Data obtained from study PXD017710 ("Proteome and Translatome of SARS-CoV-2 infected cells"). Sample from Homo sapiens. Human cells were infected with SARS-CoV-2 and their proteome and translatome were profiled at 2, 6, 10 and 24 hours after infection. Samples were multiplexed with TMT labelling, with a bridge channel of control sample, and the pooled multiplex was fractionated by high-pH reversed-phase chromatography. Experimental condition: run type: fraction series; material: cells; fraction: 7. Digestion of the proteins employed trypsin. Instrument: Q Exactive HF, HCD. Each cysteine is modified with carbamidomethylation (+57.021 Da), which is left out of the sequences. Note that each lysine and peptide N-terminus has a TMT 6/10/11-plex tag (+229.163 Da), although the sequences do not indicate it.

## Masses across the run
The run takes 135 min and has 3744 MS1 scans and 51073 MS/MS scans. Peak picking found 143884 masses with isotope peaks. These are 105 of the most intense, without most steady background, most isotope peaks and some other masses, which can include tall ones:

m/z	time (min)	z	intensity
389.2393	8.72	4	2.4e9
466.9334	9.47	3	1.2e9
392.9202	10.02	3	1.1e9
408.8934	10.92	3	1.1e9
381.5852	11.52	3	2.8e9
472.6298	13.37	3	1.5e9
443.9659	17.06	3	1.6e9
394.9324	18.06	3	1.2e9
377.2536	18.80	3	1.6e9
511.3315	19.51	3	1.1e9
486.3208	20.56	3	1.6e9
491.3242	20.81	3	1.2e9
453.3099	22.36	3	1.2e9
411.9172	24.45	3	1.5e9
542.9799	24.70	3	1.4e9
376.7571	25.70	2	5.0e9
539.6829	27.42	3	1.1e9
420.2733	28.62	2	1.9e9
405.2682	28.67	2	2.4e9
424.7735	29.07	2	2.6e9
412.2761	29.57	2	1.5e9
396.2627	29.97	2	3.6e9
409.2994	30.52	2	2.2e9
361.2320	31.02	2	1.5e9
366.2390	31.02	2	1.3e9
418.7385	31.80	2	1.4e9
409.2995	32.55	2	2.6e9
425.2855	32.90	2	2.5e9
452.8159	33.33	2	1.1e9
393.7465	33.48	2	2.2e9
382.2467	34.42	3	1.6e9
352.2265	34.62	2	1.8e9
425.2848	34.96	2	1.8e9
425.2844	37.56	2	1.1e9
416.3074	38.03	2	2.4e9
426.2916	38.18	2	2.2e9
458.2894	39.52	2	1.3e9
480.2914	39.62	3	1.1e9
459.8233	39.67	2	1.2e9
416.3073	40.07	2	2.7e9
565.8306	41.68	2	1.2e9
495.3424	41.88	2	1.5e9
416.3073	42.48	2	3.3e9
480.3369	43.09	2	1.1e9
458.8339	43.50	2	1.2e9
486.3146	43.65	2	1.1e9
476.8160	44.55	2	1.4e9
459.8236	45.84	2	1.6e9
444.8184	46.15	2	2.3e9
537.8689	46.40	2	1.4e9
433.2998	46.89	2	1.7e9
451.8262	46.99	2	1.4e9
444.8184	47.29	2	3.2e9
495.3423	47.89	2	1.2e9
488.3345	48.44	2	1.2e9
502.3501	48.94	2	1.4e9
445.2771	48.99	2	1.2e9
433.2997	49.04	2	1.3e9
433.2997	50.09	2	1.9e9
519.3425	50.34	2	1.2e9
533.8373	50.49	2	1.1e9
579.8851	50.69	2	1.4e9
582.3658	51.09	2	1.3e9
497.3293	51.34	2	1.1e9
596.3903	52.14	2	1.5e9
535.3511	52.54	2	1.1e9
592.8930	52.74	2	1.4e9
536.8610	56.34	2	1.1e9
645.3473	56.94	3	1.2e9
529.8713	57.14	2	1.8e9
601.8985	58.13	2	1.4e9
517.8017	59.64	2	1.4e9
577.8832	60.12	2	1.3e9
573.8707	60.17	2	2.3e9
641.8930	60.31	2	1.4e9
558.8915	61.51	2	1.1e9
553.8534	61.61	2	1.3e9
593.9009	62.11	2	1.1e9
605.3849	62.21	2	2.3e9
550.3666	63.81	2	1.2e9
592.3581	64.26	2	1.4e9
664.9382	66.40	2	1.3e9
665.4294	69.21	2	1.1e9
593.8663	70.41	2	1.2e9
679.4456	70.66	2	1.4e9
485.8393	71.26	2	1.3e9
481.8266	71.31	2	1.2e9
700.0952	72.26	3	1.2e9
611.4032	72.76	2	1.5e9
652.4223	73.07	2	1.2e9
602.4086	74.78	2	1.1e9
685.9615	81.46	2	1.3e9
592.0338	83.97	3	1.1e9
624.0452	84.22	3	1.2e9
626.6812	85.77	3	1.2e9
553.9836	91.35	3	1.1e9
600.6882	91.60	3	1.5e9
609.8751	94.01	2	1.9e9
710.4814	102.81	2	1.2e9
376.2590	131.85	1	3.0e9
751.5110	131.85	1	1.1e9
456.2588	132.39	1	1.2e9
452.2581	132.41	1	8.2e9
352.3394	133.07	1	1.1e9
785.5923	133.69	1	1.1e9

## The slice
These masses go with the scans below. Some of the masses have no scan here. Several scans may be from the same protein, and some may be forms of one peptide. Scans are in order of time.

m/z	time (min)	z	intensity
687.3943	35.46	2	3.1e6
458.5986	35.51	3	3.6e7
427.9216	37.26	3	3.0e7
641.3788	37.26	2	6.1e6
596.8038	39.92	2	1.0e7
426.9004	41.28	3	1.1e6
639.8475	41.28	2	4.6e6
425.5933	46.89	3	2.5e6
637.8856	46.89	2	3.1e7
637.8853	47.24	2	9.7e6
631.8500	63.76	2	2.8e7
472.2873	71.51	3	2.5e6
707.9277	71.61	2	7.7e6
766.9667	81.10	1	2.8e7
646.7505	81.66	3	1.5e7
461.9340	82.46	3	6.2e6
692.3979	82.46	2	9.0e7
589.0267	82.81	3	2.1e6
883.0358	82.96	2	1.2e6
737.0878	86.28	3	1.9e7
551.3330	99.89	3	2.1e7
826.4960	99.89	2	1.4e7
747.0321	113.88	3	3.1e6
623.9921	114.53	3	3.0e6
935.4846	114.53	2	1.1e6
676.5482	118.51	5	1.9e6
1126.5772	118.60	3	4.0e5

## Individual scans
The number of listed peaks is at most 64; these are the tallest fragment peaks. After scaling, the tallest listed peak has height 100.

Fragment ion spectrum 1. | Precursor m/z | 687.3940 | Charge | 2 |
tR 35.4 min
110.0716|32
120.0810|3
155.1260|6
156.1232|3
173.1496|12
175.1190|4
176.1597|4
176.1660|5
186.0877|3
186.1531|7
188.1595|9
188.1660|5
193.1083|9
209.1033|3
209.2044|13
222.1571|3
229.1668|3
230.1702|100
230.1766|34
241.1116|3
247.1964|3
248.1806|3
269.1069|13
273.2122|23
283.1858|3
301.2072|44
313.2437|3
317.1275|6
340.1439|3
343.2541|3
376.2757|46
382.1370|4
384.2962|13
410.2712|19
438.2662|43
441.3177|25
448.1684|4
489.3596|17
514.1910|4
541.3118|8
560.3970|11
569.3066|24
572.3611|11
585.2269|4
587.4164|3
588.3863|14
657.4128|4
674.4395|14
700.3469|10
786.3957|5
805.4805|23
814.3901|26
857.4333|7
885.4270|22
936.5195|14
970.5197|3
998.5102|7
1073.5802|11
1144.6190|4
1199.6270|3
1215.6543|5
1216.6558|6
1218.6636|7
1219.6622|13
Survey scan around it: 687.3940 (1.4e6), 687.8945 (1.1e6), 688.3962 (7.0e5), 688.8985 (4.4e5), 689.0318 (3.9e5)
Fragment matches: [(376.2757, "y(1) +K"), (489.3596, "y(2) +I"), (560.3970, "y(3) +A"), (674.4395, "y(4) +N"), (805.4805, "y(5) +M"), (936.5195, "y(6) +M"), (1073.5802, "y(7) +H"), (301.2072, "b(1) +A"), (438.2662, "b(2) +H"), (569.3066, "b(3) +M"), (700.3469, "b(4) +M"), (814.3901, "b(5) +N"), (885.4270, "b(6) +A"), (998.5102, "b(7) +I"), (657.4128, "y(4)-17"), (273.2122, "a(1)"), (410.2712, "a(2)"), (541.3118, "a(3)"), (786.3957, "a(5)"), (857.4333, "a(6)"), (970.5197, "a(7)"), (186.0877, "internal-NA"), (241.1116, "internal-HM-28"), (269.1069, "internal-HM"), (317.1275, "internal-MNA"), (448.1684, "internal-MMNA"), (514.1910, "internal-HMMN"), (110.0716, "imm H"), (230.1702, "cleaved tag")]
Call: AHMMNAIK
Estimated confidence: 99%
Next best: none close
From: Probable rRNA-processing protein EBP2 (EBNA1BP2, Q99848)

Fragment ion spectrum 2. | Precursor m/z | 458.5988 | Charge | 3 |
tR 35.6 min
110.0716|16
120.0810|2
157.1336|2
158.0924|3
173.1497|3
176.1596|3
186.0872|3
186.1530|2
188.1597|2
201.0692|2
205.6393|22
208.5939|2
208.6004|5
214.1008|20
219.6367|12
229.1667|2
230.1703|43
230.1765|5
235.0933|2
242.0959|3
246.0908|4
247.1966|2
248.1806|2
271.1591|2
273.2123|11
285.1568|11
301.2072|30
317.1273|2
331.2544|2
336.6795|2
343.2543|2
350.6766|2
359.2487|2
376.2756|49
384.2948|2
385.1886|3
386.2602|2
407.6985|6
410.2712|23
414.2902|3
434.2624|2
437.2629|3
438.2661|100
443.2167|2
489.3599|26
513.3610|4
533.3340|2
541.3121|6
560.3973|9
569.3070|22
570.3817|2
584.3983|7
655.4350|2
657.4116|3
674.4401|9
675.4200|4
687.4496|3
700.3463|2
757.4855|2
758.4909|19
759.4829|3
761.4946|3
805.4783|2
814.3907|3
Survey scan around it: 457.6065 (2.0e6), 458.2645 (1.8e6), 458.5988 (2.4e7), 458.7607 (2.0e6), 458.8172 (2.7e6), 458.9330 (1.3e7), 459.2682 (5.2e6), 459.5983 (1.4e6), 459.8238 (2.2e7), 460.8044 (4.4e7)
Same neutral mass as scan 1, at another charge and at about the same time. Shared peaks include that scan's b(3), b(4), b(5), y(1), y(2), y(3), y(4) and y(5).
Fragment matches: [(376.2756, "y(1) +K"), (489.3599, "y(2) +I"), (560.3973, "y(3) +A"), (674.4401, "y(4) +N"), (805.4783, "y(5) +M"), (301.2072, "b(1) +A"), (438.2661, "b(2) +H"), (219.6367, "b(2)(2+)"), (569.3070, "b(3) +M"), (285.1568, "b(3)(2+)"), (700.3463, "b(4) +M"), (350.6766, "b(4)(2+)"), (814.3907, "b(5) +N"), (407.6985, "b(5)(2+)"), (443.2167, "b(6)(2+) +A"), (359.2487, "y(1)-17"), (657.4116, "y(4)-17"), (273.2123, "a(1)"), (410.2712, "a(2)"), (541.3121, "a(3)"), (158.0924, "internal-NA-28"), (186.0872, "internal-NA"), (246.0908, "internal-MN"), (317.1273, "internal-MNA"), (110.0716, "imm H"), (230.1703, "cleaved tag")]
Call: AHMMNAIK
Estimated confidence: 99%
Next best: none close
From: Probable rRNA-processing protein EBP2 (EBNA1BP2, Q99848)

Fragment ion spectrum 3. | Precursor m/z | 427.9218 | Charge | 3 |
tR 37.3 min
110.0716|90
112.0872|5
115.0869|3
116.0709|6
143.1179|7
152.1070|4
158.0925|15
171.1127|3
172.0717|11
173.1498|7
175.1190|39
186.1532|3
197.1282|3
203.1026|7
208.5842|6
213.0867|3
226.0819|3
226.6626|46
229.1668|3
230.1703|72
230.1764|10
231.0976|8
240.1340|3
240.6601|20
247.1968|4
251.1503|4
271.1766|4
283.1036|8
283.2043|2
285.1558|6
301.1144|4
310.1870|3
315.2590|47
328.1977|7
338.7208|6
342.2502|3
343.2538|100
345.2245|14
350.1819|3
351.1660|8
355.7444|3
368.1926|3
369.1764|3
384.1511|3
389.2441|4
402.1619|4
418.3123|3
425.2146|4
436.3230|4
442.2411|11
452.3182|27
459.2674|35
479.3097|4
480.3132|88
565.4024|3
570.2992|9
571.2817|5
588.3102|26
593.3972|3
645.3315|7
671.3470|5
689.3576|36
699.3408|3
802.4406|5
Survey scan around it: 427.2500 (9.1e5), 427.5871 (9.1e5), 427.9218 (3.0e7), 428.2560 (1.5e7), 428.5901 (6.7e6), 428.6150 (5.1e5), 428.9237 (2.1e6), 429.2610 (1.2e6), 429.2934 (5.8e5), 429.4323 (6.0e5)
Fragment matches: [(175.1190, "y(1) +R"), (345.2245, "y(3) +GI"), (459.2674, "y(4) +N"), (588.3102, "y(5) +E"), (689.3576, "y(6) +T"), (802.4406, "y(7) +L"), (343.2538, "b(1) +I"), (480.3132, "b(2) +H"), (240.6601, "b(2)(2+)"), (593.3972, "b(3) +L"), (158.0925, "y(1)-17"), (271.1766, "y(2)-17"), (328.1977, "y(3)-17"), (442.2411, "y(4)-17"), (570.2992, "y(5)-18"), (571.2817, "y(5)-17"), (671.3470, "y(6)-18"), (338.7208, "b(4)-18(2+)"), (315.2590, "a(1)"), (452.3182, "a(2)"), (565.4024, "a(3)"), (143.1179, "internal-GI-28"), (171.1127, "internal-GI"), (172.0717, "internal-NG"), (203.1026, "internal-TE-28"), (213.0867, "internal-TE-18"), (231.0976, "internal-TE"), (251.1503, "internal-HL"), (283.1036, "internal-ENG-18"), (285.1558, "internal-NGI"), (301.1144, "internal-ENG"), (402.1619, "internal-TENG"), (110.0716, "imm H"), (112.0872, "imm R-17"), (230.1703, "cleaved tag")]
Call: IHLTENGIR
Estimated confidence: 99%
Next best: none close
From: Leucine--tRNA ligase, cytoplasmic (LARS1, Q9P2J5)

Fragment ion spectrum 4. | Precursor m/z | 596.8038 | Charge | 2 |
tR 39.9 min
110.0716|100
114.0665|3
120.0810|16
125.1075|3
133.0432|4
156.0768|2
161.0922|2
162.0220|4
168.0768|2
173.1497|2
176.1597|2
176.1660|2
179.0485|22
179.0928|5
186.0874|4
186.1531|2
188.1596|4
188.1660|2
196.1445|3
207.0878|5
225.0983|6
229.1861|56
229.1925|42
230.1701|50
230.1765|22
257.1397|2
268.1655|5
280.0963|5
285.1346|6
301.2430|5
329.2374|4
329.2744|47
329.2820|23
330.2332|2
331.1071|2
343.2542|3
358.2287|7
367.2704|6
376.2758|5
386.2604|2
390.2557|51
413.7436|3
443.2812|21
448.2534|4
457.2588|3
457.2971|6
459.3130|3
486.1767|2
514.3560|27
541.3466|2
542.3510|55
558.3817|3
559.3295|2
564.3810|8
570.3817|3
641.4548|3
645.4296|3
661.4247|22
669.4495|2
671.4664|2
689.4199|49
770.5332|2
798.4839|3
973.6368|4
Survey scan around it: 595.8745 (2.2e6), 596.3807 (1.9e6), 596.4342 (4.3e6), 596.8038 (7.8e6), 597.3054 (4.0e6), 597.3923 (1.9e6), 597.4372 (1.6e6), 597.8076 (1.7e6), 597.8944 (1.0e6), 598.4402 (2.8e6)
Fragment matches: [(179.0485, "y(1) +C"), (280.0963, "y(2) +T"), (329.2374, "b(1) +V"), (386.2604, "b(2) +G"), (443.2812, "b(3) +G"), (542.3510, "b(4) +V"), (689.4199, "b(5) +F"), (413.7436, "b(6)(2+) +H"), (457.2588, "b(7)(2+) +S"), (486.1767, "y(4)-18"), (448.2534, "b(7)-18(2+)"), (301.2430, "a(1)"), (514.3560, "a(4)"), (661.4247, "a(5)"), (110.0716, "imm H"), (120.0810, "imm F"), (133.0432, "imm C(cam)"), (230.1701, "cleaved tag")]
Call: VGGVFHSTC
Estimated confidence: 99%
Next best: none close
From: Mth938 domain-containing protein (AAMDC, Q9H7C9)

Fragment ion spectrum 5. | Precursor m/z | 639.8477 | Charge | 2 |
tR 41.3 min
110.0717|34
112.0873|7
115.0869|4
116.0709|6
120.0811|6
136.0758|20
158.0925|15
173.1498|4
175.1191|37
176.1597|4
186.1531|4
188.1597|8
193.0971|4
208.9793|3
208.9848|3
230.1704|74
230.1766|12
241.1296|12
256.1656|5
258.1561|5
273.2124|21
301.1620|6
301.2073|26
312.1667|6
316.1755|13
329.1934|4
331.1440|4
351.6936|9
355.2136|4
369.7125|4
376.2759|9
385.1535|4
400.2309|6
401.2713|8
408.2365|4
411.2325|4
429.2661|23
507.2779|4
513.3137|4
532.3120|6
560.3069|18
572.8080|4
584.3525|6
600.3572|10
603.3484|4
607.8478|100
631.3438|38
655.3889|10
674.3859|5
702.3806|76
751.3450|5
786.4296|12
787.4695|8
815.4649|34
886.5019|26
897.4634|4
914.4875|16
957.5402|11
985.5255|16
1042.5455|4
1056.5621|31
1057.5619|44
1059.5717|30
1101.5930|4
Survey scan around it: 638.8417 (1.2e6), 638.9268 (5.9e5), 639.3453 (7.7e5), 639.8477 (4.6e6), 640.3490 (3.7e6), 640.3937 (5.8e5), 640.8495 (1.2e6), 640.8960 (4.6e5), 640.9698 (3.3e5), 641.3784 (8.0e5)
Fragment matches: [(175.1191, "y(1) +R"), (301.2073, "b(1) +A"), (429.2661, "b(2) +Q"), (560.3069, "b(3) +M"), (631.3438, "b(4) +A"), (702.3806, "b(5) +A"), (815.4649, "b(6) +L"), (886.5019, "b(7) +A"), (957.5402, "b(8) +A"), (158.0925, "y(1)-17"), (258.1561, "y(2)-64"), (329.1934, "y(3)-64"), (400.2309, "y(4)-64"), (513.3137, "y(5)-64"), (584.3525, "y(6)-64"), (655.3889, "y(7)-64"), (786.4296, "y(8)-64"), (914.4875, "y(9)-64"), (273.2124, "a(1)"), (401.2713, "a(2)"), (532.3120, "a(3)"), (603.3484, "a(4)"), (674.3859, "a(5)"), (787.4695, "a(6)"), (607.8478, "p-64(2+)"), (256.1656, "internal-AAL"), (331.1440, "internal-QMA"), (112.0873, "imm R-17"), (230.1704, "cleaved tag")]
Call: AQMAALAAM[Oxidation]R
Estimated confidence: 99%
Next best: none close
From: AT-rich interactive domain-containing protein 3A (ARID3A, Q99856)

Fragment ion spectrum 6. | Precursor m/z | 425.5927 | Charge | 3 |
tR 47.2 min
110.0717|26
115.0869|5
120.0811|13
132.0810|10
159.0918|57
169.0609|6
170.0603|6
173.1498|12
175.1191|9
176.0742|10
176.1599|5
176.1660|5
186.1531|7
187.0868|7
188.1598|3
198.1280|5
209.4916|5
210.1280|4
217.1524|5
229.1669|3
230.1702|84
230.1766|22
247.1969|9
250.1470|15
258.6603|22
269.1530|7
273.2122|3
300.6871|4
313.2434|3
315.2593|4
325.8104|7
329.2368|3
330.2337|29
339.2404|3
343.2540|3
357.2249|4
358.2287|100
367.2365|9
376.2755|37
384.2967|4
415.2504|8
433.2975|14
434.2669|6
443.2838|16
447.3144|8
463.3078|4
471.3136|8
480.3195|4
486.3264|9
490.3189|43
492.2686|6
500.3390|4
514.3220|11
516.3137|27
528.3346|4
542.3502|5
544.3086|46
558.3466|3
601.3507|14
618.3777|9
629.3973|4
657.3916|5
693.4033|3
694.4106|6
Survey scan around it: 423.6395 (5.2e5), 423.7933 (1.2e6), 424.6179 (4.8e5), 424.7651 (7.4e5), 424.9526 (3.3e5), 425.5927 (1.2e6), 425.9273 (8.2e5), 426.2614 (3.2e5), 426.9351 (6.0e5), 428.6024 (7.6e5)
Fragment matches: [(376.2755, "y(1) +K"), (433.2975, "y(2) +G"), (217.1524, "y(2)(2+)"), (490.3189, "y(3) +G"), (618.3777, "y(4) +Q"), (358.2287, "b(1) +Q"), (544.3086, "b(2) +W"), (657.3916, "b(3) +I"), (601.3507, "y(4)-17"), (330.2337, "a(1)"), (516.3137, "a(2)"), (629.3973, "a(3)"), (159.0918, "imm W"), (230.1702, "cleaved tag")]
Call: QWIQGGK
Estimated confidence: 98%
Next best: none close
From: Endoplasmic reticulum mannosyl-oligosaccharide 1,2-alpha-mannosidase (MAN1B1, Q9UKM7)

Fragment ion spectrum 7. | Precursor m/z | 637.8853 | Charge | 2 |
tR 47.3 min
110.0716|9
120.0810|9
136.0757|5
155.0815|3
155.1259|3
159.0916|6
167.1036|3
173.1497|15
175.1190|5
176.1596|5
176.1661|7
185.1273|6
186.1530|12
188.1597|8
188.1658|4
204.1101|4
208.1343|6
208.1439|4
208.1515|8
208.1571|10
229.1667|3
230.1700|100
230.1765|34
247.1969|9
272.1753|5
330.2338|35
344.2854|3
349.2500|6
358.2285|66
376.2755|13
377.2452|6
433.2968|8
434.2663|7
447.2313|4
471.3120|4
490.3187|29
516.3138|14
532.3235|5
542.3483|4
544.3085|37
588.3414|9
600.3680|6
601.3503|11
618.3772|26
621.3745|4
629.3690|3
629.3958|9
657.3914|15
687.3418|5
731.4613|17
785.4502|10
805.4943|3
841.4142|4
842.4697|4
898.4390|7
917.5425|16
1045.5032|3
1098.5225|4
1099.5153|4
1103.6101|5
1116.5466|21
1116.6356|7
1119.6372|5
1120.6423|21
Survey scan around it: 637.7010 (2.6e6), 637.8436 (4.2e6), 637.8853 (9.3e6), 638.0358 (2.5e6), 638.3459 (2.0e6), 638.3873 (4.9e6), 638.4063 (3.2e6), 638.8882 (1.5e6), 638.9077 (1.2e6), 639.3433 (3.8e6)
The same neutral mass as scan 6, at another charge and at about the same time. Shared peaks include that scan's b(1), b(2), b(3), y(1), y(2), y(3) and y(4).
Fragment matches: [(376.2755, "y(1) +K"), (433.2968, "y(2) +G"), (490.3187, "y(3) +G"), (618.3772, "y(4) +Q"), (731.4613, "y(5) +I"), (917.5425, "y(6) +W"), (358.2285, "b(1) +Q"), (544.3085, "b(2) +W"), (657.3914, "b(3) +I"), (785.4502, "b(4) +Q"), (842.4697, "b(5) +G"), (600.3680, "y(4)-18"), (601.3503, "y(4)-17"), (330.2338, "a(1)"), (516.3138, "a(2)"), (629.3958, "a(3)"), (629.3690, "p-17(2+)"), (159.0916, "imm W"), (230.1700, "cleaved tag")]
Call: QWIQGGK
Estimated confidence: 99%
Next best: none close
From: Endoplasmic reticulum mannosyl-oligosaccharide 1,2-alpha-mannosidase (MAN1B1, Q9UKM7)

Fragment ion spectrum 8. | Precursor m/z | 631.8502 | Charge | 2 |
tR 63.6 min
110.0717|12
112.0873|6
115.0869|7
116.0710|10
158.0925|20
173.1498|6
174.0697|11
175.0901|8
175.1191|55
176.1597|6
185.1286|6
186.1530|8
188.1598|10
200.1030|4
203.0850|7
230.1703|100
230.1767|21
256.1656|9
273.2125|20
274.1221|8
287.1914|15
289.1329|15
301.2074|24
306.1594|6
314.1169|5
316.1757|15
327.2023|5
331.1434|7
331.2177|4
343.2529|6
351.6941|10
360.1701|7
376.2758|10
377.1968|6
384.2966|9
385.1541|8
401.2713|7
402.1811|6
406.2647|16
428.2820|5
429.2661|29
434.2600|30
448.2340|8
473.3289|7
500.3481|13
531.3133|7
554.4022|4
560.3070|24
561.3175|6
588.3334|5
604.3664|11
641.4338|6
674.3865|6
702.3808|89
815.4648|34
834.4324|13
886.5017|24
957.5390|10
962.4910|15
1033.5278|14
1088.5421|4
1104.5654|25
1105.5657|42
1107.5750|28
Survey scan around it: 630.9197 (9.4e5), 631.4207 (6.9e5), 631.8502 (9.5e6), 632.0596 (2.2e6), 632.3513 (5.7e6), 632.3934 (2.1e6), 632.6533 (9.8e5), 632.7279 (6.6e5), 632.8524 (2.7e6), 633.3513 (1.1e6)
Compared with scan 5, this peptide measures about 16.00 Da lighter. The peaks in common include that scan's b(1), b(2), b(3), b(5), b(6), b(7), b(8) and y(1).
Fragment matches: [(175.1191, "y(1) +R"), (306.1594, "y(2) +M"), (377.1968, "y(3) +A"), (448.2340, "y(4) +A"), (561.3175, "y(5) +L"), (834.4324, "y(8) +MAA"), (962.4910, "y(9) +Q"), (301.2074, "b(1) +A"), (429.2661, "b(2) +Q"), (560.3070, "b(3) +M"), (702.3808, "b(5) +AA"), (815.4648, "b(6) +L"), (886.5017, "b(7) +A"), (957.5390, "b(8) +A"), (158.0925, "y(1)-17"), (289.1329, "y(2)-17"), (360.1701, "y(3)-17"), (273.2125, "a(1)"), (401.2713, "a(2)"), (674.3865, "a(5)"), (175.0901, "internal-MA-28"), (185.1286, "internal-AL"), (203.0850, "internal-MA"), (256.1656, "internal-AAL"), (274.1221, "internal-MAA"), (327.2023, "internal-AALA"), (331.1434, "internal-QMA"), (402.1811, "internal-QMAA"), (112.0873, "imm R-17"), (230.1703, "cleaved tag")]
Call: AQMAALAAMR
Estimated confidence: 99%
Next best: none close
From: AT-rich interactive domain-containing protein 3A (ARID3A, Q99856)

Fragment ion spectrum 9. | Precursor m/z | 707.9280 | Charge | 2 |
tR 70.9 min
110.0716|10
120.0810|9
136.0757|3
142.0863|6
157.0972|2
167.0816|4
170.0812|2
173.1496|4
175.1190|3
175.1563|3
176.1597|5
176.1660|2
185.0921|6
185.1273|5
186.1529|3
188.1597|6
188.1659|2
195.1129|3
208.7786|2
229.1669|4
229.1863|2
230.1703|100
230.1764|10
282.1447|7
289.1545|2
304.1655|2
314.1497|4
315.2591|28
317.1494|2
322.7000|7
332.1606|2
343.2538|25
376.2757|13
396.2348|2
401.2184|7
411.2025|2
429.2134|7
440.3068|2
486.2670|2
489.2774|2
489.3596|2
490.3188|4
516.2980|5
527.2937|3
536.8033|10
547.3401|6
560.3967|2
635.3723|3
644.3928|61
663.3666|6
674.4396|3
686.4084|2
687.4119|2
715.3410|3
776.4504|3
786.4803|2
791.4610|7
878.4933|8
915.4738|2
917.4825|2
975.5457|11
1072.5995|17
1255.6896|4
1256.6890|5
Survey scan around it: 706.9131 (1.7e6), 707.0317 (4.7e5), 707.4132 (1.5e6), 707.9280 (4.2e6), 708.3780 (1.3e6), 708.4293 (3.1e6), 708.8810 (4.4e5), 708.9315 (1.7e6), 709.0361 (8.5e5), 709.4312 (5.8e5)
Fragment matches: [(376.2757, "y(1) +K"), (490.3188, "y(2) +N"), (547.3401, "y(3) +G"), (644.3928, "y(4) +P"), (322.7000, "y(4)(2+)"), (791.4610, "y(5) +F"), (396.2348, "y(5)(2+)"), (878.4933, "y(6) +S"), (975.5457, "y(7) +P"), (1072.5995, "y(8) +P"), (536.8033, "y(8)(2+)"), (343.2538, "b(1) +L"), (440.3068, "b(2) +P"), (315.2591, "a(1)"), (157.0972, "internal-PS-28"), (167.0816, "internal-PS-18"), (185.0921, "internal-PS"), (195.1129, "internal-PP"), (282.1447, "internal-PPS"), (314.1497, "internal-PSF-18"), (332.1606, "internal-PSF"), (429.2134, "internal-PPSF"), (120.0810, "imm F"), (230.1703, "cleaved tag")]
Call: LPPSFPGNK
Estimated confidence: 99%
Next best: none close
From: Epidermal growth factor receptor kinase substrate 8-like protein 2 (EPS8L2, Q9H6S3)

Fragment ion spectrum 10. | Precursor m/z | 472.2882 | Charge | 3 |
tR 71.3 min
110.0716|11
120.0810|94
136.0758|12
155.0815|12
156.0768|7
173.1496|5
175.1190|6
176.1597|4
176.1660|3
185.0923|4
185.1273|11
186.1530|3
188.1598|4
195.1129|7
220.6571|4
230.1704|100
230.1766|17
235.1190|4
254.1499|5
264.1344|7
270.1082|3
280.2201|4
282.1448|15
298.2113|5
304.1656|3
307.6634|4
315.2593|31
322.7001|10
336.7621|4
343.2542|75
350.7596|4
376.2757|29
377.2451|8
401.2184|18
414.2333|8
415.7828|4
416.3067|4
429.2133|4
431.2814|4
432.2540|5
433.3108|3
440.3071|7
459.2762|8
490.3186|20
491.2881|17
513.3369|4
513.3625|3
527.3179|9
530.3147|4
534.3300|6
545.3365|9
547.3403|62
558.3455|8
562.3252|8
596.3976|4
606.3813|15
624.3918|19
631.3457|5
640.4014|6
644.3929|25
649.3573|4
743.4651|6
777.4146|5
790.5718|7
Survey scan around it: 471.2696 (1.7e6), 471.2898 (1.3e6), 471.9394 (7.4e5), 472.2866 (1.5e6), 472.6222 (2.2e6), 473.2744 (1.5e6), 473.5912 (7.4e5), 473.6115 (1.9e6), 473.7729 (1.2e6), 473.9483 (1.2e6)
Same neutral mass as scan 9, at another charge and at about the same time. Shared peaks include that scan's b(1), b(2), y(1), y(2), y(3), y(4) and y(4)(2+).
Fragment matches: [(376.2757, "y(1) +K"), (490.3186, "y(2) +N"), (547.3403, "y(3) +G"), (644.3929, "y(4) +P"), (322.7001, "y(4)(2+)"), (343.2542, "b(1) +L"), (440.3071, "b(2) +P"), (624.3918, "b(4) +PS"), (530.3147, "y(3)-17"), (606.3813, "b(4)-18"), (315.2593, "a(1)"), (596.3976, "a(4)"), (155.0815, "internal-PG"), (185.0923, "internal-PS"), (195.1129, "internal-PP"), (264.1344, "internal-PPS-18"), (282.1448, "internal-PPS"), (429.2133, "internal-PPSF"), (120.0810, "imm F"), (230.1704, "cleaved tag")]
Call: LPPSFPGNK
Estimated confidence: 99%
Next best: none close
From: Epidermal growth factor receptor kinase substrate 8-like protein 2 (EPS8L2, Q9H6S3)

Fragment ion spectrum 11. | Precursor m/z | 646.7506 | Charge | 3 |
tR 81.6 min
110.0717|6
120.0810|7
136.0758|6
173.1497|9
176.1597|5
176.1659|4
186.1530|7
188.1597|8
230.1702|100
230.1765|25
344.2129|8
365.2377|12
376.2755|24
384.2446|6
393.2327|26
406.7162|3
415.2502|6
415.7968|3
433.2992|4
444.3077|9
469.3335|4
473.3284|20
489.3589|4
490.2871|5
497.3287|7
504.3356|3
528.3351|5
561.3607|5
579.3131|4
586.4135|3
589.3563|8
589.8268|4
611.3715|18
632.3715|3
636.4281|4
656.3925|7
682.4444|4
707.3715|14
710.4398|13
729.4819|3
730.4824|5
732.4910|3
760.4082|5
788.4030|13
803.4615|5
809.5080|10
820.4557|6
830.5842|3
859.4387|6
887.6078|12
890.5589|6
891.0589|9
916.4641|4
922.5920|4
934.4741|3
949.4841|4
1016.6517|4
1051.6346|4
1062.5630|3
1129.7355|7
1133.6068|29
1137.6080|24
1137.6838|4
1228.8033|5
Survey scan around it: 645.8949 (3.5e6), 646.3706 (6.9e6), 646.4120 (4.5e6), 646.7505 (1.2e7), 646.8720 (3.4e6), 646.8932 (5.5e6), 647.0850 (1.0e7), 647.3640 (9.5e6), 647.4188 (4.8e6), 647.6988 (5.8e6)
Fragment matches: [(376.2755, "y(1) +K"), (830.5842, "y(3) +PK"), (415.7968, "y(3)(2+)"), (887.6078, "y(4) +G"), (444.3077, "y(4)(2+)"), (1016.6517, "y(5) +E"), (1129.7355, "y(6) +L"), (1228.8033, "y(7) +V"), (384.2446, "b(2) +PG"), (497.3287, "b(3) +L"), (611.3715, "b(4) +N"), (710.4398, "b(5) +V"), (809.5080, "b(6) +V"), (922.5920, "b(7) +L"), (1051.6346, "b(8) +E"), (469.3335, "a(3)"), (682.4444, "a(5)"), (230.1702, "cleaved tag")]
Call: PGLNVVLEGPKK
Estimated confidence: 99%
Next best: none close
From: Probable rRNA-processing protein EBP2 (EBNA1BP2, Q99848)

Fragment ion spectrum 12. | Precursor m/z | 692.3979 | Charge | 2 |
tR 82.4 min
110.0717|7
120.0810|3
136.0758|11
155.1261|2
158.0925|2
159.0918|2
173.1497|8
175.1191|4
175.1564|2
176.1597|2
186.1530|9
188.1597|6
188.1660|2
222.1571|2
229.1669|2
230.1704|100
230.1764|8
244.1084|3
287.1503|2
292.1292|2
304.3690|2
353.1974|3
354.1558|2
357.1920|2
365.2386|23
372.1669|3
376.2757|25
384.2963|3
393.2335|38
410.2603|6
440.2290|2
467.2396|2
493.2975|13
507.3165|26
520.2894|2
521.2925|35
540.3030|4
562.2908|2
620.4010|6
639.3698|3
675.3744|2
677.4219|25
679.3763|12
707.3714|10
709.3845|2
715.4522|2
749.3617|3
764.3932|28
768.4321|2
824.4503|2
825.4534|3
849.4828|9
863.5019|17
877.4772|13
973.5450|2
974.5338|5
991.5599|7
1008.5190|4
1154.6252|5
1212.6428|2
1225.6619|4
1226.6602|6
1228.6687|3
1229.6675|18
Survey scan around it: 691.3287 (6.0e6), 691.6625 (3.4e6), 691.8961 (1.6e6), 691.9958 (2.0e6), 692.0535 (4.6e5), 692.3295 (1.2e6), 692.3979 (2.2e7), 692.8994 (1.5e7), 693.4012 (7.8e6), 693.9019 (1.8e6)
Fragment matches: [(376.2757, "y(1) +K"), (507.3165, "y(2) +M"), (620.4010, "y(3) +I"), (677.4219, "y(4) +G"), (863.5019, "y(5) +W"), (991.5599, "y(6) +Q"), (393.2335, "b(1) +Y"), (521.2925, "b(2) +Q"), (707.3714, "b(3) +W"), (764.3932, "b(4) +G"), (877.4772, "b(5) +I"), (1008.5190, "b(6) +M"), (974.5338, "y(6)-17"), (365.2386, "a(1)"), (493.2975, "a(2)"), (679.3763, "a(3)"), (849.4828, "a(5)"), (244.1084, "internal-WG"), (357.1920, "internal-WGI"), (372.1669, "internal-QWG"), (136.0758, "imm Y"), (159.0918, "imm W"), (230.1704, "cleaved tag")]
Call: YQWGIMK
Estimated confidence: 99%
Next best: none close
From: Leucine--tRNA ligase, cytoplasmic (LARS1, Q9P2J5)

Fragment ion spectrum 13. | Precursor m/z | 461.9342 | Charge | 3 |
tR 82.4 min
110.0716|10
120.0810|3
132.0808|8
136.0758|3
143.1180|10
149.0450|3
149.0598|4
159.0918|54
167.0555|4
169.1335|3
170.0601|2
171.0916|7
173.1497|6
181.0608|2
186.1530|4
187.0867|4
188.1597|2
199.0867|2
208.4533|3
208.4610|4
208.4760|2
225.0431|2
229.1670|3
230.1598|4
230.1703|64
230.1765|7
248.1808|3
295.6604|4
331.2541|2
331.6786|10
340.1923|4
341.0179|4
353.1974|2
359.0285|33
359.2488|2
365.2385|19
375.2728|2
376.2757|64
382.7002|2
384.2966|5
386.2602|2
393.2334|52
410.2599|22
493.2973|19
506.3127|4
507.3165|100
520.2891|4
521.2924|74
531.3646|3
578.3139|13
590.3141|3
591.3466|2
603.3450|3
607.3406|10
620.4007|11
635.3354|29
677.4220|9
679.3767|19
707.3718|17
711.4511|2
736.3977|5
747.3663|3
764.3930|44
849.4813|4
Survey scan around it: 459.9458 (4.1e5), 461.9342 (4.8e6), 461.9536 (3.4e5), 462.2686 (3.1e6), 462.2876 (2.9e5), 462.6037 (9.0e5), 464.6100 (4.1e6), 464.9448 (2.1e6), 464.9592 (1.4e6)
Same neutral mass as scan 12, in a different charge state and at about the same time. Recurring here: that scan's b(1), b(2), b(3), b(4), y(1), y(2), y(3) and y(4).
Fragment matches: [(376.2757, "y(1) +K"), (507.3165, "y(2) +M"), (620.4007, "y(3) +I"), (677.4220, "y(4) +G"), (393.2334, "b(1) +Y"), (521.2924, "b(2) +Q"), (707.3718, "b(3) +W"), (764.3930, "b(4) +G"), (359.2488, "y(1)-17"), (747.3663, "b(4)-17"), (365.2385, "a(1)"), (493.2973, "a(2)"), (679.3767, "a(3)"), (736.3977, "a(4)"), (136.0758, "imm Y"), (159.0918, "imm W"), (230.1703, "cleaved tag")]
Call: YQWGIMK
Estimated confidence: 99%
Next best: none close
From: Leucine--tRNA ligase, cytoplasmic (LARS1, Q9P2J5)

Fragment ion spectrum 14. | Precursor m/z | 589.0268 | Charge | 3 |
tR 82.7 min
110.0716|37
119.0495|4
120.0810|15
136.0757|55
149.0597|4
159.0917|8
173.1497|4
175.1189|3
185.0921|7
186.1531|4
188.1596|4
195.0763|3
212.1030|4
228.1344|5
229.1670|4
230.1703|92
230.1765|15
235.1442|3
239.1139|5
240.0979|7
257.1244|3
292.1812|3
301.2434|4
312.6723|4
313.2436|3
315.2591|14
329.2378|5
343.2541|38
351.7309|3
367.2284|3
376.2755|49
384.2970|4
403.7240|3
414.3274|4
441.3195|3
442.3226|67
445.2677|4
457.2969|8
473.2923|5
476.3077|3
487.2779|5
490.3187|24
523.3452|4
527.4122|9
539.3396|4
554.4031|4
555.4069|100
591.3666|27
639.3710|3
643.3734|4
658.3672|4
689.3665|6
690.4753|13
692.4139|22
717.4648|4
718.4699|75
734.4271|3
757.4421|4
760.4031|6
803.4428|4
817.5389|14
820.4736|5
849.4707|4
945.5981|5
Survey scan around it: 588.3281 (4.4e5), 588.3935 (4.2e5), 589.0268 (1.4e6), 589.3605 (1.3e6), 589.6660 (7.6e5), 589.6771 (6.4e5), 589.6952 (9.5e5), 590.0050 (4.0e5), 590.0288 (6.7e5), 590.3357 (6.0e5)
Fragment matches: [(376.2755, "y(1) +K"), (490.3187, "y(2) +N"), (591.3666, "y(3) +T"), (692.4139, "y(4) +T"), (820.4736, "y(5) +Q"), (343.2541, "b(1) +I"), (442.3226, "b(2) +V"), (555.4069, "b(3) +I"), (718.4699, "b(4) +Y"), (817.5389, "b(5) +V"), (945.5981, "b(6) +Q"), (473.2923, "y(2)-17"), (803.4428, "y(5)-17"), (315.2591, "a(1)"), (414.3274, "a(2)"), (527.4122, "a(3)"), (690.4753, "a(4)"), (228.1344, "internal-VQ"), (257.1244, "internal-QQ"), (136.0757, "imm Y"), (230.1703, "cleaved tag")]
Call: IVIYVQQTTNK
Estimated confidence: 99%
Next best: none close
From: Rab GTPase-activating protein 1 (RABGAP1, Q9Y3P9)

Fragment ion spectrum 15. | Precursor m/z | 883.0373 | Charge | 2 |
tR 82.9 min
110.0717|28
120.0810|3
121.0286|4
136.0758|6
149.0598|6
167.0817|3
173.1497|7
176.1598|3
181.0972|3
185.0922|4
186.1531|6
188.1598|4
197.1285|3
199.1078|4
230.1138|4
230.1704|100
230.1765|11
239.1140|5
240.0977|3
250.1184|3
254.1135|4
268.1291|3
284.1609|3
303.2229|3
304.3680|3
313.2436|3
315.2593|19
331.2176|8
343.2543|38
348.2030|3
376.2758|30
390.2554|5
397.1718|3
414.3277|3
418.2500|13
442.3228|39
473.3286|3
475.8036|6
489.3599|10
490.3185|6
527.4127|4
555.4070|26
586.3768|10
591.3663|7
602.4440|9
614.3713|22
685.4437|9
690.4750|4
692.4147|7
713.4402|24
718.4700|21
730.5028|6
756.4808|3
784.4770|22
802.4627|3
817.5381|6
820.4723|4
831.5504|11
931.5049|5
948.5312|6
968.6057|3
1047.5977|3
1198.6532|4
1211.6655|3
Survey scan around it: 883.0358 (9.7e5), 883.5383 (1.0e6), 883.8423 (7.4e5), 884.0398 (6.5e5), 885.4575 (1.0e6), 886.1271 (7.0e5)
Same neutral mass as scan 14, in a different charge state and at about the same time. Recurring here: scan 14's b(3), b(4), b(5), y(1), y(2), y(3), y(4) and y(5).
Fragment matches: [(376.2758, "y(1) +K"), (490.3185, "y(2) +N"), (591.3663, "y(3) +T"), (692.4147, "y(4) +T"), (820.4723, "y(5) +Q"), (948.5312, "y(6) +Q"), (1047.5977, "y(7) +V"), (343.2543, "b(1) +I"), (442.3228, "b(2) +V"), (555.4070, "b(3) +I"), (718.4700, "b(4) +Y"), (817.5381, "b(5) +V"), (802.4627, "y(5)-18"), (931.5049, "y(6)-17"), (315.2593, "a(1)"), (414.3277, "a(2)"), (527.4127, "a(3)"), (690.4750, "a(4)"), (136.0758, "imm Y"), (230.1704, "cleaved tag")]
Call: IVIYVQQTTNK
Estimated confidence: 99%
Next best: none close
From: Rab GTPase-activating protein 1 (RABGAP1, Q9Y3P9)

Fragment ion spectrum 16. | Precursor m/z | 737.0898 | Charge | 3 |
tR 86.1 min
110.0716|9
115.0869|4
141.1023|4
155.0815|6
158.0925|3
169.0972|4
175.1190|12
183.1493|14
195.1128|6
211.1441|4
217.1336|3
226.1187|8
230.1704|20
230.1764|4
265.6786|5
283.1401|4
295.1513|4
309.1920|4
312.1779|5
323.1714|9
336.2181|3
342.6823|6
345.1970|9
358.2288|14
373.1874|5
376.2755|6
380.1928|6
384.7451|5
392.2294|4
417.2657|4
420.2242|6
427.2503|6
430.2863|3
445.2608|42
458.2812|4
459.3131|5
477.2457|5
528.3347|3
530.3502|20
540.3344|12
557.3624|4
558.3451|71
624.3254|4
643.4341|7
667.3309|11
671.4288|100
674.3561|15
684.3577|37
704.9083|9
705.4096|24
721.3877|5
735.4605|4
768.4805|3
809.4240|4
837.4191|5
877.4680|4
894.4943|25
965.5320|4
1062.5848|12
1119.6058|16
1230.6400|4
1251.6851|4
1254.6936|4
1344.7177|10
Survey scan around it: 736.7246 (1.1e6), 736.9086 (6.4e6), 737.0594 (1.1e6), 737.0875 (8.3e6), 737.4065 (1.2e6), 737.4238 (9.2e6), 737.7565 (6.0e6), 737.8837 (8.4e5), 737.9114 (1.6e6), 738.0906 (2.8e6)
Fragment matches: [(175.1190, "y(1) +R"), (312.1779, "y(2) +H"), (684.3577, "y(5) +PFQ"), (342.6823, "y(5)(2+)"), (894.4943, "y(7) +PI"), (965.5320, "y(8) +A"), (1062.5848, "y(9) +P"), (1119.6058, "y(10) +G"), (1344.7177, "y(12) +PQ"), (721.3877, "y(13)(2+) +P"), (358.2288, "b(1) +Q"), (445.2608, "b(2) +S"), (558.3451, "b(3) +I"), (671.4288, "b(4) +L"), (768.4805, "b(5) +P"), (158.0925, "y(1)-17"), (295.1513, "y(2)-17"), (667.3309, "y(5)-17"), (877.4680, "y(7)-17"), (1230.6400, "y(11)-17"), (427.2503, "b(2)-18"), (540.3344, "b(3)-18"), (417.2657, "a(2)"), (530.3502, "a(3)"), (643.4341, "a(4)"), (141.1023, "internal-PA-28"), (155.0815, "internal-GP"), (169.0972, "internal-PA"), (183.1493, "internal-LP-28"), (195.1128, "internal-PP"), (211.1441, "internal-LP"), (226.1187, "internal-PQ"), (283.1401, "internal-PQG"), (323.1714, "internal-PPQ"), (373.1874, "internal-PFQ"), (380.1928, "internal-PPQG"), (420.2242, "internal-PPPQ"), (477.2457, "internal-PPPQG"), (110.0716, "imm H"), (230.1704, "cleaved tag")]
Call: QSILPPPQGPAPIPFQHR
Estimated confidence: 99%
Next best: none close
From: Epidermal growth factor receptor kinase substrate 8-like protein 2 (EPS8L2, Q9H6S3)

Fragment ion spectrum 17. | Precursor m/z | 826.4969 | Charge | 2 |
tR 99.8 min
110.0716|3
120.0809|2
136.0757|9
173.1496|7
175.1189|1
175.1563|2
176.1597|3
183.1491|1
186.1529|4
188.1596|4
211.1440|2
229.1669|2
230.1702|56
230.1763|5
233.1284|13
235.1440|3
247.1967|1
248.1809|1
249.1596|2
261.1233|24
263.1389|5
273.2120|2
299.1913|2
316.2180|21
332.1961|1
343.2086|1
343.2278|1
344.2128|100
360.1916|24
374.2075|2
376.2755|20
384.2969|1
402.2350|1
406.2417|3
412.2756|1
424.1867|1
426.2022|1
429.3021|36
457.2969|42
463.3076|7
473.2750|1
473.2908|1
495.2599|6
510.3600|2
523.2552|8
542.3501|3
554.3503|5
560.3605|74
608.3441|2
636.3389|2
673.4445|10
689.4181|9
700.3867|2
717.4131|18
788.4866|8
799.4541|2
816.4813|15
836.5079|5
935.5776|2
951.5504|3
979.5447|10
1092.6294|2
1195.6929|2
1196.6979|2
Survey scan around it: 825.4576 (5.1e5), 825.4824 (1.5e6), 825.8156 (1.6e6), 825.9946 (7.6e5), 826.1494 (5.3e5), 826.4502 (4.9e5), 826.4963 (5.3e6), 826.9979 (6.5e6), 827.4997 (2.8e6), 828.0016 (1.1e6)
Fragment matches: [(376.2755, "y(1) +K"), (463.3076, "y(2) +S"), (560.3605, "y(3) +P"), (673.4445, "y(4) +I"), (836.5079, "y(5) +Y"), (935.5776, "y(6) +V"), (1195.6929, "y(8) +PY"), (344.2128, "b(1) +N"), (457.2969, "b(2) +L"), (554.3503, "b(3) +P"), (717.4131, "b(4) +Y"), (816.4813, "b(5) +V"), (979.5447, "b(6) +Y"), (1092.6294, "b(7) +I"), (542.3501, "y(3)-18"), (700.3867, "b(4)-17"), (799.4541, "b(5)-17"), (316.2180, "a(1)"), (429.3021, "a(2)"), (689.4181, "a(4)"), (788.4866, "a(5)"), (951.5504, "a(6)"), (183.1491, "internal-LP-28"), (211.1440, "internal-LP"), (233.1284, "internal-PY-28"), (235.1440, "internal-YV-28"), (261.1233, "internal-PY"), (263.1389, "internal-YV"), (360.1916, "internal-PYV"), (374.2075, "internal-LPY"), (426.2022, "internal-YVY"), (473.2750, "internal-LPYV"), (523.2552, "internal-PYVY"), (636.3389, "internal-PYVYI"), (136.0757, "imm Y"), (230.1702, "cleaved tag"), (1196.6979, "y(8) isotope")]
Call: NLPYVYIPSK
Estimated confidence: 99%
Next best: none close
From: H/ACA ribonucleoprotein complex subunit 2 (NHP2, Q9NX24)

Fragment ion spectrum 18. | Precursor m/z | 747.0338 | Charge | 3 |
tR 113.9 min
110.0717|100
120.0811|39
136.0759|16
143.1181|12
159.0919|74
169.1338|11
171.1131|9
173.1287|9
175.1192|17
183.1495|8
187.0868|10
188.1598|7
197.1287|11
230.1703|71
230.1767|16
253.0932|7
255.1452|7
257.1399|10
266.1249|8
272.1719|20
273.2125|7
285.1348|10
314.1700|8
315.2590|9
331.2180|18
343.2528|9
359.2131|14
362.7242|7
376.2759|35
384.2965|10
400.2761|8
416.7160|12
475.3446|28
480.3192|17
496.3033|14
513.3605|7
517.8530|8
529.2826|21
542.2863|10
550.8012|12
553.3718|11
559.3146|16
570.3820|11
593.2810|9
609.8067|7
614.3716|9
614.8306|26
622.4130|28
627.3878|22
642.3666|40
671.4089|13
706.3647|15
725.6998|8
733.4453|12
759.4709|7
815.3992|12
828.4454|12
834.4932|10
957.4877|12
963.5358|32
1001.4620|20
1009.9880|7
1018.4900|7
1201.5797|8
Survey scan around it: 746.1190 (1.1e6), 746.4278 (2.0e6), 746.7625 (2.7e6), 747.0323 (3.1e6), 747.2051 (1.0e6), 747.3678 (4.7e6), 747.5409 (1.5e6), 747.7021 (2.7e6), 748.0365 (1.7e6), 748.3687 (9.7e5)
Fragment matches: [(175.1192, "y(1) +R"), (272.1719, "y(2) +P"), (559.3146, "y(4) +MR"), (416.7160, "y(6)(2+) +SW"), (1018.4900, "y(8) +GE"), (609.8067, "y(10)(2+) +SL"), (359.2131, "b(1) +E"), (593.2810, "b(3) +M[Oxidation]S"), (706.3647, "b(4) +L"), (255.1452, "y(2)-17"), (542.2863, "y(4)-17"), (815.3992, "y(6)-17"), (1001.4620, "y(8)-17"), (1201.5797, "y(10)-17"), (529.2826, "b(3)-64"), (642.3666, "b(4)-64"), (828.4454, "b(5)-64"), (957.4877, "b(6)-64"), (331.2180, "a(1)"), (725.6998, "p-64(3+)"), (159.0919, "imm W"), (230.1703, "cleaved tag")]
Call: EM[Oxidation]SLWESLGESWMRPR
Estimated confidence: 99%
Next best: none close
From: Epidermal growth factor receptor kinase substrate 8-like protein 2 (EPS8L2, Q9H6S3)

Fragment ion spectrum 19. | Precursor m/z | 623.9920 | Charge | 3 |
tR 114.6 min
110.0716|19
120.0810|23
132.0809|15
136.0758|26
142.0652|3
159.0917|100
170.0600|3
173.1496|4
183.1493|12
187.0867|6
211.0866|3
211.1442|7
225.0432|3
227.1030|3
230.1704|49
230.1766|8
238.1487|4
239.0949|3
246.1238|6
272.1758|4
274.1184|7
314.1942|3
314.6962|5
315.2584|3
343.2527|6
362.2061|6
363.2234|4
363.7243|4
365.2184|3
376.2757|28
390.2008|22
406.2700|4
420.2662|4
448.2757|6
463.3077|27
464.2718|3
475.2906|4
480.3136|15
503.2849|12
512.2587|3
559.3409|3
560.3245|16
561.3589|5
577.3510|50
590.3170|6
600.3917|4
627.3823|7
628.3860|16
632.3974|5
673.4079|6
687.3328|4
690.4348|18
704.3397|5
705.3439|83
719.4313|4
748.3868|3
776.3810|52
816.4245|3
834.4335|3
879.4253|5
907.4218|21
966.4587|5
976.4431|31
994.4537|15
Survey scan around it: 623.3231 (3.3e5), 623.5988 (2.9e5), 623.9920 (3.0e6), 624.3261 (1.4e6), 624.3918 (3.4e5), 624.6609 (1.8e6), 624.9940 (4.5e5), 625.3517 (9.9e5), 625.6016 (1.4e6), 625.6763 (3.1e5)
Fragment matches: [(376.2757, "y(1) +K"), (463.3077, "y(2) +S"), (577.3510, "y(3) +N"), (690.4348, "y(4) +L"), (390.2008, "b(1) +C"), (503.2849, "b(2) +I"), (590.3170, "b(3) +S"), (705.3439, "b(4) +D"), (776.3810, "b(5) +A"), (907.4218, "b(6) +M"), (994.4537, "b(7) +S"), (559.3409, "y(3)-18"), (560.3245, "y(3)-17"), (673.4079, "y(4)-17"), (687.3328, "b(4)-18"), (976.4431, "b(7)-18"), (362.2061, "a(1)"), (475.2906, "a(2)"), (748.3868, "a(5)"), (879.4253, "a(6)"), (966.4587, "a(7)"), (246.1238, "internal-SW-28"), (274.1184, "internal-SW"), (159.0917, "imm W"), (230.1704, "cleaved tag")]
Call: CISDAMSWLNSK
Estimated confidence: 99%
Next best: none close
From: Heat shock 70 kDa protein 4L (HSPA4L, O95757)

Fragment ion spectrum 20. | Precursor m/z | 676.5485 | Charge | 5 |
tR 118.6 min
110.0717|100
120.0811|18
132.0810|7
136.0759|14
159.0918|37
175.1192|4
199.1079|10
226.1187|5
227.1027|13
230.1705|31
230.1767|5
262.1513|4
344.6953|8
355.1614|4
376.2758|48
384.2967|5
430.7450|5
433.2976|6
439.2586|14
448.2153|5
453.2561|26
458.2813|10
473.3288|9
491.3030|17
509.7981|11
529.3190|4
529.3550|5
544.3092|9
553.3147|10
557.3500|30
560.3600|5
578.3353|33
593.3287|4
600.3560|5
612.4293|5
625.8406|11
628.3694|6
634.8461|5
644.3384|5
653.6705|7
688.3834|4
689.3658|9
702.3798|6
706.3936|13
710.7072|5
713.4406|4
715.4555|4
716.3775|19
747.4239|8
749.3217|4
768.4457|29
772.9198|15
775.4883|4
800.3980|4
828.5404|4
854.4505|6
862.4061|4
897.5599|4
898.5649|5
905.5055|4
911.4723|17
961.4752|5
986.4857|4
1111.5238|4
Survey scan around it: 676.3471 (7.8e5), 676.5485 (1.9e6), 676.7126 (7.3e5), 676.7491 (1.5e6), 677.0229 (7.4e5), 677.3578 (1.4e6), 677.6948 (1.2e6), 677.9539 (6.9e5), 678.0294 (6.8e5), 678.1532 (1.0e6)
Fragment matches: [(376.2758, "y(1) +K"), (491.3030, "y(2) +D"), (578.3353, "y(3) +S"), (706.3936, "y(4) +Q"), (458.2813, "b(2) +DL"), (557.3500, "b(3) +V"), (768.4457, "b(5) +PN"), (905.5055, "b(6) +H"), (453.2561, "b(6)(2+)"), (509.7981, "b(7)(2+) +L"), (553.3147, "b(8)(2+) +S"), (634.8461, "b(9)(2+) +Y"), (716.3775, "b(10)(2+) +Y"), (772.9198, "b(11)(2+) +L"), (854.4505, "b(12)(2+) +Y"), (911.4723, "b(13)(2+) +N"), (653.6705, "b(14)(3+) +H"), (688.3834, "y(4)-18"), (689.3658, "y(4)-17"), (344.6953, "y(4)-18(2+)"), (544.3092, "b(8)-18(2+)"), (625.8406, "b(9)-18(2+)"), (529.3550, "a(3)"), (199.1079, "internal-PE-28"), (227.1027, "internal-PE"), (355.1614, "internal-PEQ"), (110.0717, "imm H"), (136.0759, "imm Y"), (159.0918, "imm W"), (230.1705, "cleaved tag")]
Call: DLVPNHLSYYLYNHVAMWPEQSDK isolated at M+1
Estimated confidence: 99%
Next best: none close
From: Leucine--tRNA ligase, cytoplasmic (LARS1, Q9P2J5)

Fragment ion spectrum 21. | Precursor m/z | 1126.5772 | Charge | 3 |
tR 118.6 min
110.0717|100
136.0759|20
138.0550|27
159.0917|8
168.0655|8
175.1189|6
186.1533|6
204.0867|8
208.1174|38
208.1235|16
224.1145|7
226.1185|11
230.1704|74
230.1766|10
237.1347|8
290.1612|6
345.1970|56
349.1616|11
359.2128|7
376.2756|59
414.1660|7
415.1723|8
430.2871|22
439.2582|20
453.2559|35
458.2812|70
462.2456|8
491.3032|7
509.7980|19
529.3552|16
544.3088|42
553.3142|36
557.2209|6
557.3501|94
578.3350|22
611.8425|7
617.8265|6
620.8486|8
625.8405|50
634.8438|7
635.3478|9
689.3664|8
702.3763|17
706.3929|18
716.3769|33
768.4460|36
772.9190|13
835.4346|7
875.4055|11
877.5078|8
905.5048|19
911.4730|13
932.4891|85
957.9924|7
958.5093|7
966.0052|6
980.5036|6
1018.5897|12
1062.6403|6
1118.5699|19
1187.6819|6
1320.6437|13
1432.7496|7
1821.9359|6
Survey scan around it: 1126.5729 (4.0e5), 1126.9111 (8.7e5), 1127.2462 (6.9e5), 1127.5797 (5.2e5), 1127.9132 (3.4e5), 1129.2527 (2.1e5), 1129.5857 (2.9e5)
Fragment matches: [(376.2756, "y(1) +K"), (491.3032, "y(2) +D"), (578.3350, "y(3) +S"), (706.3929, "y(4) +Q"), (835.4346, "y(5) +E"), (932.4891, "y(6) +P"), (1118.5699, "y(7) +W"), (1320.6437, "y(9) +AM"), (345.1970, "b(1) +D"), (458.2812, "b(2) +L"), (557.3501, "b(3) +V"), (768.4460, "b(5) +PN"), (905.5048, "b(6) +H"), (453.2559, "b(6)(2+)"), (1018.5897, "b(7) +L"), (509.7980, "b(7)(2+)"), (553.3142, "b(8)(2+) +S"), (634.8438, "b(9)(2+) +Y"), (716.3769, "b(10)(2+) +Y"), (772.9190, "b(11)(2+) +L"), (1821.9359, "b(13) +YN"), (911.4730, "b(13)(2+)"), (689.3664, "y(4)-17"), (544.3088, "b(8)-18(2+)"), (625.8405, "b(9)-18(2+)"), (430.2871, "a(2)"), (529.3552, "a(3)"), (877.5078, "a(6)"), (237.1347, "internal-HV"), (349.1616, "internal-PNH"), (414.1660, "internal-SYY"), (415.1723, "internal-YNH"), (462.2456, "internal-PNHL"), (557.2209, "internal-PEQSD"), (110.0717, "imm H"), (136.0759, "imm Y"), (159.0917, "imm W"), (230.1704, "cleaved tag"), (635.3478, "b(9)(2+) isotope")]
Call: DLVPNHLSYYLYNHVAMWPEQSDK
Estimated confidence: 99%
Next best: none close
From: Leucine--tRNA ligase, cytoplasmic (LARS1, Q9P2J5)

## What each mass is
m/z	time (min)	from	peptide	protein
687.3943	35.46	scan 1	AHMMNAIK	EBNA1BP2
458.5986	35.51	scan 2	AHMMNAIK	EBNA1BP2
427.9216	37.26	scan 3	IHLTENGIR	LARS1
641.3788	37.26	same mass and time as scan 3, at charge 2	IHLTENGIR	LARS1
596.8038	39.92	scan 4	VGGVFHSTC	AAMDC
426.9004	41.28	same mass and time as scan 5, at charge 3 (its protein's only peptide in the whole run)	AQMAALAAM[Oxidation]R	ARID3A (rests on one peptide)
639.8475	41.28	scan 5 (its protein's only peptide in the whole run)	AQMAALAAM[Oxidation]R	ARID3A (rests on one peptide)
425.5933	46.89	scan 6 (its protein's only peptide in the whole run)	QWIQGGK	MAN1B1 (rests on one peptide)
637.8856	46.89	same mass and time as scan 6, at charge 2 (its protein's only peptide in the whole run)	QWIQGGK	MAN1B1 (rests on one peptide)
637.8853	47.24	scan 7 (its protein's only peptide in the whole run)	QWIQGGK	MAN1B1 (rests on one peptide)
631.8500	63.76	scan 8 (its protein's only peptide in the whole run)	AQMAALAAMR	ARID3A (rests on one peptide)
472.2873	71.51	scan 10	LPPSFPGNK	EPS8L2
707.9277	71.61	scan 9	LPPSFPGNK	EPS8L2
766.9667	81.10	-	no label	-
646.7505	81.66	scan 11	PGLNVVLEGPKK	EBNA1BP2
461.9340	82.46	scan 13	YQWGIMK	LARS1
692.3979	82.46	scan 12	YQWGIMK	LARS1
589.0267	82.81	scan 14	IVIYVQQTTNK	RABGAP1
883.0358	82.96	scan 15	IVIYVQQTTNK	RABGAP1
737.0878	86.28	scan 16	QSILPPPQGPAPIPFQHR	EPS8L2
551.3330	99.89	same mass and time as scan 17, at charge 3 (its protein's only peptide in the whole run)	NLPYVYIPSK	NHP2 (rests on one peptide)
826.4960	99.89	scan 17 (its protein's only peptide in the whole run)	NLPYVYIPSK	NHP2 (rests on one peptide)
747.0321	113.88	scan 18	EM[Oxidation]SLWESLGESWMRPR	EPS8L2
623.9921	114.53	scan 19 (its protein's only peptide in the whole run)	CISDAMSWLNSK	HSPA4L (rests on one peptide)
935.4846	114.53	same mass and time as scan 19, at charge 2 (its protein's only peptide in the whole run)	CISDAMSWLNSK	HSPA4L (rests on one peptide)
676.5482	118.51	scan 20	DLVPNHLSYYLYNHVAMWPEQSDK isolated at M+1	LARS1
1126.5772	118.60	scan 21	DLVPNHLSYYLYNHVAMWPEQSDK	LARS1

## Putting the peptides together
- Scans 1, 2 and 11: 2 peptides of Probable rRNA-processing protein EBP2 (EBNA1BP2, Q99848). These scans cover residues 34-45 and 193-200 of its 306 residues.
- Scans 3, 12, 13, 20 and 21: 3 peptides of Leucine--tRNA ligase, cytoplasmic (LARS1, Q9P2J5). These scans cover residues 156-162, 676-699 and 1156-1164 of its 1176 residues.
- Scans 9, 10, 16 and 18: 3 peptides of Epidermal growth factor receptor kinase substrate 8-like protein 2 (EPS8L2, Q9H6S3). These scans cover residues 196-213, 388-403 and 575-583 of its 715 residues.